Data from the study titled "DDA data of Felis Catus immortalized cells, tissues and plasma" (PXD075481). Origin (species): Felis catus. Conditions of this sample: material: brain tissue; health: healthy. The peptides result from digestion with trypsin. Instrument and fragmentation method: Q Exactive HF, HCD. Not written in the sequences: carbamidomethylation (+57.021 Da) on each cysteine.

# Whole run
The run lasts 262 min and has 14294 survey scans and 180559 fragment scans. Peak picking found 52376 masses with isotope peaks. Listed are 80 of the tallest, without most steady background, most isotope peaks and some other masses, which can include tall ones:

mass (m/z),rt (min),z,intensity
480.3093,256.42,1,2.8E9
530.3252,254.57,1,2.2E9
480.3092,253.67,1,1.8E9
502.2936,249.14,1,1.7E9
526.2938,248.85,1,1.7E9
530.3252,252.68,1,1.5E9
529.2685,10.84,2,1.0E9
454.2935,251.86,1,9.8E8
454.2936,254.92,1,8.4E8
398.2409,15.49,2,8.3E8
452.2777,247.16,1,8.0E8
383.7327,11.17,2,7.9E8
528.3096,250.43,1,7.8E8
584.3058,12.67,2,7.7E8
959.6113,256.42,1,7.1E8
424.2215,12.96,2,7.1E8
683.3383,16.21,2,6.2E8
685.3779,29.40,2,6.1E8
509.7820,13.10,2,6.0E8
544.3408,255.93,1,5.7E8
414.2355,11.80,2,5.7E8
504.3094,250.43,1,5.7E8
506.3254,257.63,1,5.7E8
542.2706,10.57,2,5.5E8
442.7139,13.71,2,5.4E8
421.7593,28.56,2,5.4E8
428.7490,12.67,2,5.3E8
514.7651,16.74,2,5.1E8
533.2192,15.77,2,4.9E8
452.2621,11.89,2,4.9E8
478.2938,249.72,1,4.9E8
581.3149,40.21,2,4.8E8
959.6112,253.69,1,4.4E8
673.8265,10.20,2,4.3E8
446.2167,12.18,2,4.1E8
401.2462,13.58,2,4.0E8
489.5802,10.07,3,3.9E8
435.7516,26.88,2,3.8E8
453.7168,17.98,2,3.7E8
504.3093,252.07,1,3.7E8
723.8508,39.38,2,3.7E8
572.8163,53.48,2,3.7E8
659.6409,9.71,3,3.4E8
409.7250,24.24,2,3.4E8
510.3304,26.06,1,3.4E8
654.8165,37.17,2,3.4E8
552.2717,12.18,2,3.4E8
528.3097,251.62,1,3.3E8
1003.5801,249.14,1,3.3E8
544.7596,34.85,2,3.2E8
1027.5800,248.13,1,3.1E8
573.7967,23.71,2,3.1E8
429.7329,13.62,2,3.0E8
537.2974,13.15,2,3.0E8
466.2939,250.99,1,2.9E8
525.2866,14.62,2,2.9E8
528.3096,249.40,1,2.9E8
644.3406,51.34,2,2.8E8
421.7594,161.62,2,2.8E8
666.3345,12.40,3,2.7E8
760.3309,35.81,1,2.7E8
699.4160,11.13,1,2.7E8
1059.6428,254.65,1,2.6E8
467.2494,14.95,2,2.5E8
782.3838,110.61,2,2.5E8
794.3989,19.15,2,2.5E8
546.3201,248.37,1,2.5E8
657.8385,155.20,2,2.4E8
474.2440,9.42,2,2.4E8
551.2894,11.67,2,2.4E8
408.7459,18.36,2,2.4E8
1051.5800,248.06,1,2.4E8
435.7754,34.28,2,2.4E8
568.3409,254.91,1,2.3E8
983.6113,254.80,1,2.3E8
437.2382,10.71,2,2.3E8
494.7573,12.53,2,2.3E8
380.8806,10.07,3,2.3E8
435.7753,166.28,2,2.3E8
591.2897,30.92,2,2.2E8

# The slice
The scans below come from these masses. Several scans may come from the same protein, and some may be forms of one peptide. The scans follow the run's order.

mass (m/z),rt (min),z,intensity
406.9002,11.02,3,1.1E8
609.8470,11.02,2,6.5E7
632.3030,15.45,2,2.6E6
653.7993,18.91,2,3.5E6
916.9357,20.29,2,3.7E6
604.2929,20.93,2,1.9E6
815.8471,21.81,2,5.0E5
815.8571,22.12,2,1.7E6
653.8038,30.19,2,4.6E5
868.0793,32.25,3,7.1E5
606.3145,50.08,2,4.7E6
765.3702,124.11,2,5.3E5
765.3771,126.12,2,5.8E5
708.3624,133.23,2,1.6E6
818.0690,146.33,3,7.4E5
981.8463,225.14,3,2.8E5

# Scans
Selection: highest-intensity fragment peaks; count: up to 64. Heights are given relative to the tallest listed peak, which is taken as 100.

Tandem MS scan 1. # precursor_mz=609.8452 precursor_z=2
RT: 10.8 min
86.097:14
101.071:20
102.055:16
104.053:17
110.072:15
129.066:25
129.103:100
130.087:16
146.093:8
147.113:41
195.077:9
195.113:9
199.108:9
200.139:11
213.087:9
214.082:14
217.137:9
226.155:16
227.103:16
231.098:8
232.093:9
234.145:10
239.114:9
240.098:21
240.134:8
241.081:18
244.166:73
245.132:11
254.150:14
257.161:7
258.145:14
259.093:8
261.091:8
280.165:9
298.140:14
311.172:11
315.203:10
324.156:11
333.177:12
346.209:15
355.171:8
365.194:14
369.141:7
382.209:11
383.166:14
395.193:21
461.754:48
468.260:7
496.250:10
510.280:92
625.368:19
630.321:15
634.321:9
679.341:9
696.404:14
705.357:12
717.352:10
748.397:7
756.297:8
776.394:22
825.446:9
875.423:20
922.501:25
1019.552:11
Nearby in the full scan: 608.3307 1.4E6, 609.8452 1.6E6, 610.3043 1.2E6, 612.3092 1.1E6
Annotation: 102.055 Imm-E, 129.103 y1-H2O, 130.087 y1-NH3, 147.113 y1, 200.139 b2, 226.155 y2-H2O, 240.134 internal-APA, 244.166 y2, 280.165 b3-NH3, 298.140 internal-PEA, 311.172 internal-APAA, 315.203 y3, 324.156 internal-PPE, 382.209 internal-PAAAA, 395.193 internal-PPEA, 461.754 y10(2+), 510.280 y11(2+), 625.368 y7, 696.404 y8, 825.446 y9, 922.501 y10, 1019.552 y11
Assignment: AKPPEAPAAAAPK
Confidence: 99%
Protein: Dihydrolipoyllysine-residue succinyltransferase component of 2-oxoglutarate dehydrogenase complex, mitochondrial (DLST, A0ABI8ACZ6)

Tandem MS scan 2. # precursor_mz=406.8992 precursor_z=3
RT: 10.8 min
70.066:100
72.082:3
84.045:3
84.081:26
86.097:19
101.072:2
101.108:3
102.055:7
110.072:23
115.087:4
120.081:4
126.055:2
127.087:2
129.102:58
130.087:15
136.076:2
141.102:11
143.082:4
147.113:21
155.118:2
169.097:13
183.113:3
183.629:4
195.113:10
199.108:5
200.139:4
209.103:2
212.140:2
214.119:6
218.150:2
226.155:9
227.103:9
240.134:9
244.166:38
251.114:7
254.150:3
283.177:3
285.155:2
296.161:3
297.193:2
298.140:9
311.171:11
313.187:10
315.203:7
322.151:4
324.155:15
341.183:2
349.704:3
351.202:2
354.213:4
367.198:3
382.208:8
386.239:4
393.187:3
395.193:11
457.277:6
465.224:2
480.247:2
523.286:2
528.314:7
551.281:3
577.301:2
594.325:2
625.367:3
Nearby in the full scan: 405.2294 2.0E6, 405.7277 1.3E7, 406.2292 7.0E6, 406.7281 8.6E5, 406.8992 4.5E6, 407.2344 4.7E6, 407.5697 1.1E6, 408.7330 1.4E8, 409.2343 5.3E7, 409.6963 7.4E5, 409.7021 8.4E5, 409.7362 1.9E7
Same neutral mass as scan 1, in a different charge state and at about the same time. Recurring here: scan 1's b2, y1, y2, y3 and y7.
Annotation: 70.066 Imm-P, 84.045 Imm-E-H2O, 84.081 Imm-K-NH3, 101.108 Imm-K, 102.055 Imm-E, 129.102 y1-H2O, 130.087 y1-NH3, 147.113 y1, 183.113 b2-NH3, 200.139 b2, 214.119 internal-AAA, 226.155 y2-H2O, 240.134 internal-APA, 244.166 y2, 285.155 internal-AAAA, 297.193 b3, 298.140 internal-PEA, 311.171 internal-APAA, 313.187 y7(2+), 315.203 y3, 324.155 internal-PPE, 382.208 internal-PAAAA, 386.239 y4, 395.193 internal-PPEA, 457.277 y5, 523.286 b5, 528.314 y6, 577.301 b6-NH3, 594.325 b6, 625.367 y7
Assignment: AKPPEAPAAAAPK
Confidence: 99%
Protein: Dihydrolipoyllysine-residue succinyltransferase component of 2-oxoglutarate dehydrogenase complex, mitochondrial (DLST, A0ABI8ACZ6)

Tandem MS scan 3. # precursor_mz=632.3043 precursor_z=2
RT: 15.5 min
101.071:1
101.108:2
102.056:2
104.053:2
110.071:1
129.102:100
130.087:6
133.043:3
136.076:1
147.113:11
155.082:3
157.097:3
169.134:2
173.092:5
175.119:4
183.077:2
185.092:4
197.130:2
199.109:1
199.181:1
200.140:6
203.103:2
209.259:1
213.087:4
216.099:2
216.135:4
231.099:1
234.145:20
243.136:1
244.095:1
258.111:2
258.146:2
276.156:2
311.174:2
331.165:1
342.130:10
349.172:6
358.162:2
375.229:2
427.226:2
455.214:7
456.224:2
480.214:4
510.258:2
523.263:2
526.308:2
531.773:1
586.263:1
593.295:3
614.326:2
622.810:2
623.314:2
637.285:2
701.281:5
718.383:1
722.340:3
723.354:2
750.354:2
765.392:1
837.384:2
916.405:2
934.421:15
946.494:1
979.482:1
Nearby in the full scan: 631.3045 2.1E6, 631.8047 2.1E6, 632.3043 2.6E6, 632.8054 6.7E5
Annotation: none made
Assignment: not identified

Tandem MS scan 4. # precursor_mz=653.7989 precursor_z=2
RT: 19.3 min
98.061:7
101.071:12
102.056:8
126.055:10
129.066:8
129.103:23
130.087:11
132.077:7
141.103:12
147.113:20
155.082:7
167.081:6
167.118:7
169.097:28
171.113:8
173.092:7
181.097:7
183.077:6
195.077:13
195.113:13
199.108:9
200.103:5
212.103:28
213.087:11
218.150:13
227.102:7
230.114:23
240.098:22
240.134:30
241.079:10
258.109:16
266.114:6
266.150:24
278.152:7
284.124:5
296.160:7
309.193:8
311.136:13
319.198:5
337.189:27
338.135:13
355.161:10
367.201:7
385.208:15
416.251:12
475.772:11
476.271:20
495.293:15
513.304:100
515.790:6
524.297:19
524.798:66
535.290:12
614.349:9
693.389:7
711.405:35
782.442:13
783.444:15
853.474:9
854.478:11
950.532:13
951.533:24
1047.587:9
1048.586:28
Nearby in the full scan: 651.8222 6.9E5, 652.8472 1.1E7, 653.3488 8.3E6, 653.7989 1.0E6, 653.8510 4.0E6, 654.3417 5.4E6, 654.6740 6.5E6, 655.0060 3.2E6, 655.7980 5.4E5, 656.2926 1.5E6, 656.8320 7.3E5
Annotation: 102.056 Imm-E, 129.103 y1-H2O, 130.087 y1-NH3, 147.113 y1, 284.124 b3-H2O, 355.161 b4-H2O
Assignment: (+42.01)-ATSAASSEHFEK
Confidence: 60%
Protein: t-SNARE coiled-coil homology domain-containing protein (VTI1B, A0ABI7YRM6), if the peptide is right
Looks chimeric with: QEPPAAPTPPTAK (2+, m/z 652.85): 218.150 y2, 258.109 b2, 319.198 y3, 416.251 y4, 513.304 y5, 614.349 y6, 711.405 y7, 782.442 y8, 853.474 y9, 950.532 y10, 1047.587 y11

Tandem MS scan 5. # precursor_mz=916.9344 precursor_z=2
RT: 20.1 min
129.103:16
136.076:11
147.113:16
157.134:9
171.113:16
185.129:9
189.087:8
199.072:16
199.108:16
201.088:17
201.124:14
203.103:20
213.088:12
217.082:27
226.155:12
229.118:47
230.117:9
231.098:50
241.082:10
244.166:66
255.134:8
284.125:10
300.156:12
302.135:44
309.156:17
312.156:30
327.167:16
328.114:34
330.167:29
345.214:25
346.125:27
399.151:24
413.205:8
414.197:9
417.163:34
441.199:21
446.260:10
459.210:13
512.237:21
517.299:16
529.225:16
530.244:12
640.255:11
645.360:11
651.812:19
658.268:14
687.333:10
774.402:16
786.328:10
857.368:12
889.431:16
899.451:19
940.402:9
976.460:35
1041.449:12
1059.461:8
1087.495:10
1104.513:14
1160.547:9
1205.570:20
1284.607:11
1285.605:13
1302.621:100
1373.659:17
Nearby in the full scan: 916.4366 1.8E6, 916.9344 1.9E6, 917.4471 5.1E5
Annotation: 129.103 y1-H2O, 147.113 y1, 171.113 internal-PT-CO, 189.087 internal-DT-CO, 199.072 internal-DT-H2O, 199.108 internal-PT, 201.088 internal-EA, 201.124 a2, 203.103 internal-TT, 213.088 internal-TE-H2O, 217.082 internal-DT, 226.155 y2-H2O, 229.118 b2, 231.098 internal-TE, 244.166 y2, 284.125 internal-TEA-H2O, 300.156 internal-TTP, 302.135 internal-TEA, 309.156 internal-PTQ-H2O, 312.156 b3-H2O, 327.167 internal-PTQ, 328.114 internal-DTE-H2O, 330.167 b3, 345.214 y3, 346.125 internal-DTE, 414.197 internal-PTQS, 417.163 internal-DTEA, 441.199 b4-H2O, 446.260 y4, 459.210 b4, 512.237 b5-H2O, 517.299 y5, 529.225 internal-PTQSD, 530.244 b5, 645.360 y6, 651.812 y12(2+), 658.268 internal-PTQSDE, 687.333 y13(2+), 774.402 y7, 889.431 y8, 976.460 y9, 1041.449 b10-NH3, 1087.495 y10-NH3, 1104.513 y10, 1205.570 y11, 1284.607 y12-H2O, 1285.605 y12-NH3, 1302.621 y12, 1373.659 y13
Assignment: LDTEAPTQSDEQATTPK with an M+1 precursor
Confidence: 99%
Protein: A kinase-anchoring proteins AKAP-5 and AKAP-12 calmodulin (CaM)-binding domain-containing protein (AKAP5, A0ABI8A566)

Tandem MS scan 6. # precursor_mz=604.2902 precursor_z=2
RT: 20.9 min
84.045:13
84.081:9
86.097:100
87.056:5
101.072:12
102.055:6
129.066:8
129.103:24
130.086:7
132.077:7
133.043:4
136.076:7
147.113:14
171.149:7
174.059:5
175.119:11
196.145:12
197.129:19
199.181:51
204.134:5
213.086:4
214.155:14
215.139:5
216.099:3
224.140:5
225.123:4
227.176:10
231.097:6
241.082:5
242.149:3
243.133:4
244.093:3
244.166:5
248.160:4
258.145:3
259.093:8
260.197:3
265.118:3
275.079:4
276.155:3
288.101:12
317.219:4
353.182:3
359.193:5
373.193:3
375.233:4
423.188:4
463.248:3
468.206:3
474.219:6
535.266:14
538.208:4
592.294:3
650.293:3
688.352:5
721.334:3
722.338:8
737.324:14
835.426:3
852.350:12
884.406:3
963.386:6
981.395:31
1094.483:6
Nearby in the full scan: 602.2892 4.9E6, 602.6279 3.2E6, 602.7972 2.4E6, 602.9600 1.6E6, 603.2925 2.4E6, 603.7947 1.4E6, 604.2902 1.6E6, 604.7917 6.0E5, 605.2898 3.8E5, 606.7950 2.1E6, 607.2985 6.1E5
Annotation: 84.045 Imm-E-H2O, 86.097 Imm-L/I, 102.055 Imm-E, 133.043 Imm-C(cam), 175.119 y1, 199.181 a2, 215.139 internal-IE-CO, 225.123 internal-IE-H2O, 227.176 b2, 243.133 internal-IE, 375.233 y3, 535.266 y4, 650.293 y5, 737.324 y6, 852.350 y7, 963.386 y8-H2O, 981.395 y8, 1094.483 y9
Assignment: IIEDSDCSLR
Confidence: 99%
Protein: A kinase-anchoring proteins AKAP-5 and AKAP-12 calmodulin (CaM)-binding domain-containing protein (AKAP5, A0ABI8A566)

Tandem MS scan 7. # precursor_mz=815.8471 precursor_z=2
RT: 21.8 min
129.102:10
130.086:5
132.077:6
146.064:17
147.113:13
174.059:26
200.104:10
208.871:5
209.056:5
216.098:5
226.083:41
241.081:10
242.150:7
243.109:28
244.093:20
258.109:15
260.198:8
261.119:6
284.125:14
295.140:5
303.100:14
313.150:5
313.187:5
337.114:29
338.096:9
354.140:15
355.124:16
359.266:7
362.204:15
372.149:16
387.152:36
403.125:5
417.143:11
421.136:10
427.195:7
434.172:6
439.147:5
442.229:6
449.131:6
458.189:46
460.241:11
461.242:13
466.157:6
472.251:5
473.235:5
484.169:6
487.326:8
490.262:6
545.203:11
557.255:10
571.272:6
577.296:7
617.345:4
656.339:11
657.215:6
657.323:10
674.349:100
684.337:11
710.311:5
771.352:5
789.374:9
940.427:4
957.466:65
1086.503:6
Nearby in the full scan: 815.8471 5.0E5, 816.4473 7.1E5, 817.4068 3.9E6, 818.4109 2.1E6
Annotation: 129.102 y1-H2O, 130.086 y1-NH3, 146.064 a1, 147.113 y1, 174.059 b1, 216.098 internal-SQ, 226.083 internal-EN-H2O, 243.109 internal-NQ, 244.093 internal-EN, 258.109 internal-QE, 284.125 internal-PAD, 295.140 internal-PSQ-H2O, 303.100 b2, 313.150 internal-PSQ, 354.140 internal-ENQ-H2O, 362.204 y3, 372.149 internal-ENQ, 417.143 b3, 427.195 internal-PSQN, 472.251 y4-H2O, 473.235 y4-NH3, 490.262 y4, 545.203 b4, 577.296 y5, 656.339 y6-H2O, 657.215 b5-NH3, 657.323 y6-NH3, 674.349 y6, 789.374 y7, 957.466 y9, 1086.503 y10
Assignment: (+42.01)-MENQEPADPSQNTK
Confidence: 99%
Protein: Nudix hydrolase domain-containing protein (NUDT5, A0ABI7Z1V7)

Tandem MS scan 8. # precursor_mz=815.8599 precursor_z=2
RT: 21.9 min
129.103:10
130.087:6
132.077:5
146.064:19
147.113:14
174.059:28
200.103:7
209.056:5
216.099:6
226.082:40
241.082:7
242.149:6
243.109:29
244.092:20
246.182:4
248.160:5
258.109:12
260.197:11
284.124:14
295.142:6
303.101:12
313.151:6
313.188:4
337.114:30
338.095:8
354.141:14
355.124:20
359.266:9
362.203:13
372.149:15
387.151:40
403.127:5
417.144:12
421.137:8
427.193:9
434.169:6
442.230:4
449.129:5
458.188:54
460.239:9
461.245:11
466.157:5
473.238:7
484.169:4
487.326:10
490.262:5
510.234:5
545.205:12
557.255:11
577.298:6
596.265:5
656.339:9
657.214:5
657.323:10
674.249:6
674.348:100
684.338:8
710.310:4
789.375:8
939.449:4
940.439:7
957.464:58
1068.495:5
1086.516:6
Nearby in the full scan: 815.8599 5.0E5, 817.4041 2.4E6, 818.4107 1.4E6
The same precursor as scan 7 and at about the same time. Recurring here: scan 7's y1, y3, y4, y5, y6, y7, y9 and y10.
Annotation: 129.103 y1-H2O, 130.087 y1-NH3, 146.064 a1, 147.113 y1, 174.059 b1, 216.099 internal-SQ, 226.082 internal-EN-H2O, 243.109 internal-NQ, 244.092 internal-EN, 248.160 y2, 258.109 internal-QE, 284.124 internal-PAD, 295.142 internal-PSQ-H2O, 303.101 b2, 313.151 internal-PSQ, 354.141 internal-ENQ-H2O, 362.203 y3, 372.149 internal-ENQ, 417.144 b3, 427.193 internal-PSQN, 473.238 y4-NH3, 490.262 y4, 545.205 b4, 577.298 y5, 596.265 internal-PADPSQ, 656.339 y6-H2O, 657.214 b5-NH3, 657.323 y6-NH3, 674.249 b5, 674.348 y6, 789.375 y7, 939.449 y9-H2O, 940.439 y9-NH3, 957.464 y9, 1068.495 y10-H2O, 1086.516 y10
Assignment: (+42.01)-MENQEPADPSQNTK
Confidence: 99%
Protein: Nudix hydrolase domain-containing protein (NUDT5, A0ABI7Z1V7)

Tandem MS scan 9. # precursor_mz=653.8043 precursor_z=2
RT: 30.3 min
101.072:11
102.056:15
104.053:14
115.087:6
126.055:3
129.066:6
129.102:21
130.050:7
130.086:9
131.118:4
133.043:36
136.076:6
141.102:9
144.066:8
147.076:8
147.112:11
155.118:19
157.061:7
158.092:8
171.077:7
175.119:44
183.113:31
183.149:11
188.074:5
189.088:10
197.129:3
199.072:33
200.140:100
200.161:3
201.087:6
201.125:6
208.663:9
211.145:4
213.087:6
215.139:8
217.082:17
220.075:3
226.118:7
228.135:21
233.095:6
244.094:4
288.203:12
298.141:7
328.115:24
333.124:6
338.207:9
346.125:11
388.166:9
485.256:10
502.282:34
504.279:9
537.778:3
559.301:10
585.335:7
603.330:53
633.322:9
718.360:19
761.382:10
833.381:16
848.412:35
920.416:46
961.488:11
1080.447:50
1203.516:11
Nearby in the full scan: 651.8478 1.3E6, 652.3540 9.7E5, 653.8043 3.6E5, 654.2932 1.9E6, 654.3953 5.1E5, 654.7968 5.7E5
Annotation: 101.072 Imm-Q, 102.056 Imm-E, 158.092 y1-NH3, 175.119 y1, 189.088 a2, 199.072 b2-H2O, 217.082 b2, 288.203 y2, 328.115 b3-H2O, 346.125 b3, 504.279 y4, 633.322 y5, 761.382 y6, 848.412 y7, 961.488 y8
Assignment: DTELSQESELR
Confidence: 99%
Protein: A kinase-anchoring proteins AKAP-5 and AKAP-12 calmodulin (CaM)-binding domain-containing protein (AKAP5, A0ABI8A566)

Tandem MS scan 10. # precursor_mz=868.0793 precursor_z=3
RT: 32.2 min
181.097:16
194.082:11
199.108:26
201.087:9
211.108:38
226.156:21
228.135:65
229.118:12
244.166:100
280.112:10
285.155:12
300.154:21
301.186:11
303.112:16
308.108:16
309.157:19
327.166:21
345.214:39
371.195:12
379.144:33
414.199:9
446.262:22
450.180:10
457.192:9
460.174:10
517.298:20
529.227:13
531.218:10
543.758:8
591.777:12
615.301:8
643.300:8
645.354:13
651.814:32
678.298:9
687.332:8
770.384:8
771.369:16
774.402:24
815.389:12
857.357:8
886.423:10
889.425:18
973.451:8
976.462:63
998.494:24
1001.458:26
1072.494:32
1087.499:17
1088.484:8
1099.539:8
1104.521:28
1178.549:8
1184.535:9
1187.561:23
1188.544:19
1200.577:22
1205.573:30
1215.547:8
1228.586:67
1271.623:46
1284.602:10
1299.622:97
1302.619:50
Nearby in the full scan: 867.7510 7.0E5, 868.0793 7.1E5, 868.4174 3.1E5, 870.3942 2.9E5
Annotation: 181.097 internal-PT-H2O, 199.108 internal-PT, 201.087 internal-EA, 211.108 b2-NH3, 226.156 y2-H2O, 228.135 b2, 229.118 internal-LD, 244.166 y2, 285.155 b3, 300.154 internal-TTP, 309.157 internal-PTQ-H2O, 327.166 internal-PTQ, 345.214 y3, 371.195 internal-ATTP, 414.199 b4, 446.262 y4, 517.298 y5, 529.227 internal-PTQSD, 543.758 y10-H2O(2+), 643.300 y12-NH3(2+), 645.354 y6, 651.814 y12(2+), 687.332 y13(2+), 770.384 b7, 774.402 y7, 889.425 y8, 976.462 y9, 998.494 b9, 1087.499 y10-NH3, 1099.539 b10, 1104.521 y10, 1178.549 y22-H2O(2+), 1187.561 y22(2+), 1188.544 y11-NH3, 1205.573 y11, 1228.586 b11, 1271.623 a12, 1284.602 y12-H2O, 1299.622 b12, 1302.619 y12
Assignment: VQGEAERLDTEAPTQSDEQATTPK with an M+1 precursor
Confidence: 99%
Protein: A kinase-anchoring proteins AKAP-5 and AKAP-12 calmodulin (CaM)-binding domain-containing protein (AKAP5, A0ABI8A566)

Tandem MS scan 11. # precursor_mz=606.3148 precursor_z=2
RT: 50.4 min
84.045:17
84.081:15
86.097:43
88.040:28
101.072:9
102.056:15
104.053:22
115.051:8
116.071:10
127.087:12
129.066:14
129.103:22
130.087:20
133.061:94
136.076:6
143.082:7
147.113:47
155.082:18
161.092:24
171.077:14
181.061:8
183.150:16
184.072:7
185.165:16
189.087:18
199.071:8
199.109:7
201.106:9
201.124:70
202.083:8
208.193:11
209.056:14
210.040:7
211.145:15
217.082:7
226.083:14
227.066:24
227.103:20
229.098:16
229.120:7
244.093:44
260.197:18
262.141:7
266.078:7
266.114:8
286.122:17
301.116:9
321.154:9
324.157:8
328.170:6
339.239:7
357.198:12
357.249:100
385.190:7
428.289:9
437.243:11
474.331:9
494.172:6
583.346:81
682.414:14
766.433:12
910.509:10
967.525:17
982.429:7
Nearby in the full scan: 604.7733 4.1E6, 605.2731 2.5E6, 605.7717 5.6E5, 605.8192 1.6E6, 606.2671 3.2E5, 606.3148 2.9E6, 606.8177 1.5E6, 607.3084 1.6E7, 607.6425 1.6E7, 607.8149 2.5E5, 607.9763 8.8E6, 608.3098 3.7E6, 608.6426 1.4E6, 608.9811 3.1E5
Annotation: 84.045 Imm-E-H2O, 84.081 Imm-K-NH3, 86.097 Imm-L/I, 101.072 Imm-Q, 102.056 Imm-E, 129.103 y1-H2O, 130.087 y1-NH3, 136.076 Imm-Y, 147.113 y1, 161.092 a2, 171.077 b2-H2O, 189.087 b2, 260.197 y2, 474.331 y4, 766.433 y6
Assignment: TSEQYETLLK
Confidence: 90%
Protein: A kinase-anchoring proteins AKAP-5 and AKAP-12 calmodulin (CaM)-binding domain-containing protein (AKAP5, A0ABI8A566)
Looks chimeric with: DQGPMVPEPLK (2+, m/z 605.82): 244.093 b2, 301.116 b3, 357.249 y3, 583.346 y5, 682.414 y6, 910.509 y8, 967.525 y9

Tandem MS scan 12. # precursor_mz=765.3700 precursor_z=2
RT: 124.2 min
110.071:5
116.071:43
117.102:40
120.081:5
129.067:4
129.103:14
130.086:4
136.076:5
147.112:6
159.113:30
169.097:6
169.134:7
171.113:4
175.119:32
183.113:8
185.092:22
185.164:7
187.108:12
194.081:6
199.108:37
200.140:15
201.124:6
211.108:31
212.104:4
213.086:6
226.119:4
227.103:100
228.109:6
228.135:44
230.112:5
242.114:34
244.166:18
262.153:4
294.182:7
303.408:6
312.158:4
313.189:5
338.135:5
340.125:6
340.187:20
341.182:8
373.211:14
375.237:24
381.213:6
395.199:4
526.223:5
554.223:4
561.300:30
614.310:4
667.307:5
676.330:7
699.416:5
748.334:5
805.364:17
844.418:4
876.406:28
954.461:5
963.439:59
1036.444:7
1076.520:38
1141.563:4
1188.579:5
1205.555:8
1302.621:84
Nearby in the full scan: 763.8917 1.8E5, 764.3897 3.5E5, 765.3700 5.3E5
Annotation: 175.119 y1, 183.113 internal-IS-H2O, 199.108 internal-PE-CO, 200.140 a2, 201.124 internal-IS, 211.108 b2-NH3, 226.119 internal-QP, 227.103 internal-PE, 228.135 b2, 262.153 y2, 340.187 internal-PEI, 375.237 y3, 561.300 y5, 676.330 y6, 805.364 y7, 876.406 y8, 963.439 y9, 1076.520 y10, 1205.555 y11, 1302.621 y12
Assignment: VQPEISAEDADLSR
Confidence: 99%
Protein: A kinase-anchoring proteins AKAP-5 and AKAP-12 calmodulin (CaM)-binding domain-containing protein (AKAP5, A0ABI8A566)

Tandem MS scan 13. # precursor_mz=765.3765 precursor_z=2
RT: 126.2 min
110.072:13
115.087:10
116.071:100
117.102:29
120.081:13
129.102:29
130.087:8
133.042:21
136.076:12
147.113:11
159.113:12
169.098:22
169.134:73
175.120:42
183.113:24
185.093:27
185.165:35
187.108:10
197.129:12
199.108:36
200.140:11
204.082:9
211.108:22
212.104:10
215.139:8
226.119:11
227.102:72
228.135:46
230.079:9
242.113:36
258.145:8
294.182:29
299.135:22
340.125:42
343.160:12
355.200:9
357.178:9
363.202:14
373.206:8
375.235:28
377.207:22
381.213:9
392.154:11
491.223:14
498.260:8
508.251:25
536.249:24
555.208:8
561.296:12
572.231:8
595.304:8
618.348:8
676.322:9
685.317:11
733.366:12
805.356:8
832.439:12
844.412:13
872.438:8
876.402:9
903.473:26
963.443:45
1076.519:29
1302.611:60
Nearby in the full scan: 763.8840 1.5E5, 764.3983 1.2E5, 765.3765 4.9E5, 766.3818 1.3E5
Same precursor as scan 12, but 2 min later. Shared peaks include that scan's y3, y5, y6, y7, y8, y9, y10 and y12.
Annotation: 175.120 y1, 200.140 a2, 211.108 b2-NH3, 228.135 b2, 375.235 y3, 561.296 y5, 676.322 y6, 805.356 y7, 876.402 y8, 963.443 y9, 1076.519 y10, 1302.611 y12
Assignment: VQPEISAEDADLSR
Confidence: 99%
Protein: A kinase-anchoring proteins AKAP-5 and AKAP-12 calmodulin (CaM)-binding domain-containing protein (AKAP5, A0ABI8A566)

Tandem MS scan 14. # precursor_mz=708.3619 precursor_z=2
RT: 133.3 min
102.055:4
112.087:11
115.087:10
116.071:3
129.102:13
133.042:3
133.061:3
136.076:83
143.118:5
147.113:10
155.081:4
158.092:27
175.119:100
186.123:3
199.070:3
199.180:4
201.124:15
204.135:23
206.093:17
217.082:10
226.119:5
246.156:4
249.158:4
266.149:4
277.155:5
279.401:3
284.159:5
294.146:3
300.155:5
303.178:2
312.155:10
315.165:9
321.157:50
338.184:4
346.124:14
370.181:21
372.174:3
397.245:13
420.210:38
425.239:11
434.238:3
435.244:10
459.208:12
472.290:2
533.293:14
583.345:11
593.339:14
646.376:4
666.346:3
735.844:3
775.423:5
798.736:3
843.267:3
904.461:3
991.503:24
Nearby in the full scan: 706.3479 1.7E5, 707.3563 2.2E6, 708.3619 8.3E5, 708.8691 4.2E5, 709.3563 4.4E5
Annotation: 102.055 Imm-E, 129.102 y1-H2O, 147.113 y1, 186.123 y2-H2O, 199.070 b2, 204.135 y2, 284.159 a3, 294.146 b3-H2O, 312.155 b3, 315.165 y3-H2O, 346.124 internal-SEE, 372.174 internal-EEL, 397.245 a4, 420.210 y4, 425.239 b4, 459.208 internal-ISEE, 533.293 y5, 646.376 y6, 775.423 y7, 904.461 y8, 991.503 y9
Assignment: (-17.03)-QSIISEELISEGK
Confidence: 99%
Protein: Nudix hydrolase domain-containing protein (NUDT5, A0ABI7Z1V7)

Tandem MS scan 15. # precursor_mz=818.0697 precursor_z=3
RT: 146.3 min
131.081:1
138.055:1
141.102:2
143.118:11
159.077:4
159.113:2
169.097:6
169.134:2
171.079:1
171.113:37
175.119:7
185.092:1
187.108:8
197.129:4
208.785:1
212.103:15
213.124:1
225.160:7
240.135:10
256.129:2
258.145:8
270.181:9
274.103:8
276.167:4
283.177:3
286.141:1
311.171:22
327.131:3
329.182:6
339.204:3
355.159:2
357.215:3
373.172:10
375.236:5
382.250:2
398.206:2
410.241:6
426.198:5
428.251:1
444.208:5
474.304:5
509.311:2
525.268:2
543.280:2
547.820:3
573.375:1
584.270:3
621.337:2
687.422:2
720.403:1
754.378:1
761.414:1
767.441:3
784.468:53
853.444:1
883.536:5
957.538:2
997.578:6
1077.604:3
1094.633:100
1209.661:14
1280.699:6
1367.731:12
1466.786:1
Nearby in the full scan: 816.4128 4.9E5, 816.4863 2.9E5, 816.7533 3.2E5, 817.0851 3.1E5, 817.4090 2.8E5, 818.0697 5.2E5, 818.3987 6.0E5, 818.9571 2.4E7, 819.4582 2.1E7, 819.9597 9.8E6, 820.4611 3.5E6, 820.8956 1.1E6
Annotation: none made
Assignment: no peptide assigned
Some peaks fit a peptide that may have been co-isolated: VAVSADPNVPNVVVTR (2+, m/z 818.96): 171.113 b2, 175.119 y1, 270.181 b3, 276.167 y2, 357.215 b4, 375.236 y3, 428.251 b5, 474.304 y4, 543.280 b6, 573.375 y5, 754.378 b8, 784.468 y7, 853.444 b9, 883.536 y8, 997.578 y9, 1094.633 y10, 1209.661 y11, 1280.699 y12, 1367.731 y13, 1466.786 y14

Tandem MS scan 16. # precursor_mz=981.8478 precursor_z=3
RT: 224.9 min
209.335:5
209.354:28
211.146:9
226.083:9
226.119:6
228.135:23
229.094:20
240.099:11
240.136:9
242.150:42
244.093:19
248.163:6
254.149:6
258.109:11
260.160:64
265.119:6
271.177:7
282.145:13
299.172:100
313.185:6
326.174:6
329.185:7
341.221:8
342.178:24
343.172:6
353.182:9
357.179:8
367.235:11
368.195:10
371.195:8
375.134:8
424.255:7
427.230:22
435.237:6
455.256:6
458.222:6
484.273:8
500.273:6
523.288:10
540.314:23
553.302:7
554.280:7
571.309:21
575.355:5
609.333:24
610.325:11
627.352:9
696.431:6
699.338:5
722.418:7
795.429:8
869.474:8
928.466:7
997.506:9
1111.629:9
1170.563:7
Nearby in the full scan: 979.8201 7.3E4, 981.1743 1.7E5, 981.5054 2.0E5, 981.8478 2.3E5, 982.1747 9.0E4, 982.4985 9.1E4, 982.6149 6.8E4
Annotation: 242.150 y2-H2O, 260.160 y2, 271.177 a3, 282.145 b3-NH3, 299.172 b3, 313.185 internal-AIQ, 341.221 internal-LIN, 342.178 internal-INN, 353.182 internal-IEQ-H2O, 357.179 internal-INE, 371.195 internal-IEQ, 375.134 internal-NEM, 427.230 b4, 458.222 internal-SIEQ, 523.288 b5-NH3, 540.314 b5, 609.333 b6-H2O, 610.325 b6-NH3, 627.352 b6, 722.418 b7-H2O, 869.474 b8
Assignment: NAIQLSIEQLINEMASDDNKINNLLQ with an M+2 precursor
Confidence: 30%
Competing matches: NAIQLSIEQLINEMASDDNKINN(+0.98)LLQ with an M+1 precursor - 10%; NAIQLSIEQLINEMASDDNKIN(+0.98)NLLQ with an M+1 precursor - 10%; NAIQLSIEQLINEMASDDN(+0.98)KINNLLQ with an M+1 precursor - 5%
The 1 Da shift has two readings: isotope or deamidation.
Protein: A kinase-anchoring proteins AKAP-5 and AKAP-12 calmodulin (CaM)-binding domain-containing protein (AKAP5, A0ABI8A566), if the peptide is right

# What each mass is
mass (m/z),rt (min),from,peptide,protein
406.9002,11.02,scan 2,AKPPEAPAAAAPK,DLST
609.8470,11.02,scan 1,AKPPEAPAAAAPK,DLST
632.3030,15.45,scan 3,not assigned,-
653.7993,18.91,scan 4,(+42.01)-ATSAASSEHFEK (uncertain),"VTI1B, if the peptide is right"
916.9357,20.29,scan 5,LDTEAPTQSDEQATTPK with an M+1 precursor,AKAP5
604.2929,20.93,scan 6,IIEDSDCSLR,AKAP5
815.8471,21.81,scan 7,(+42.01)-MENQEPADPSQNTK,NUDT5
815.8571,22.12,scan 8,(+42.01)-MENQEPADPSQNTK,NUDT5
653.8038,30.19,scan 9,DTELSQESELR,AKAP5
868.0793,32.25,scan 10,VQGEAERLDTEAPTQSDEQATTPK with an M+1 precursor,AKAP5
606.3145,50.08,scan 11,TSEQYETLLK,AKAP5
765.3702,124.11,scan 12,VQPEISAEDADLSR,AKAP5
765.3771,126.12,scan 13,VQPEISAEDADLSR,AKAP5
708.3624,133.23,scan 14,(-17.03)-QSIISEELISEGK,NUDT5
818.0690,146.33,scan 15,not assigned,-
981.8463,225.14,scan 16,NAIQLSIEQLINEMASDDNKINNLLQ with an M+2 precursor (only a guess),"AKAP5, if the peptide is right"

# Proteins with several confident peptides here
- Scans 5, 6, 9, 10, 11, 12 and 13: 6 peptides of A kinase-anchoring proteins AKAP-5 and AKAP-12 calmodulin (CaM)-binding domain-containing protein (AKAP5, A0ABI8A566). These scans cover residues 105-118, 143-176, 309-319 and 385-394 of its 428 residues. Scan 16 may belong here too.
- Scans 7, 8 and 14: 2 peptides of Nudix hydrolase domain-containing protein (NUDT5, A0ABI7Z1V7). These scans cover residues 1-27 of its 219 residues.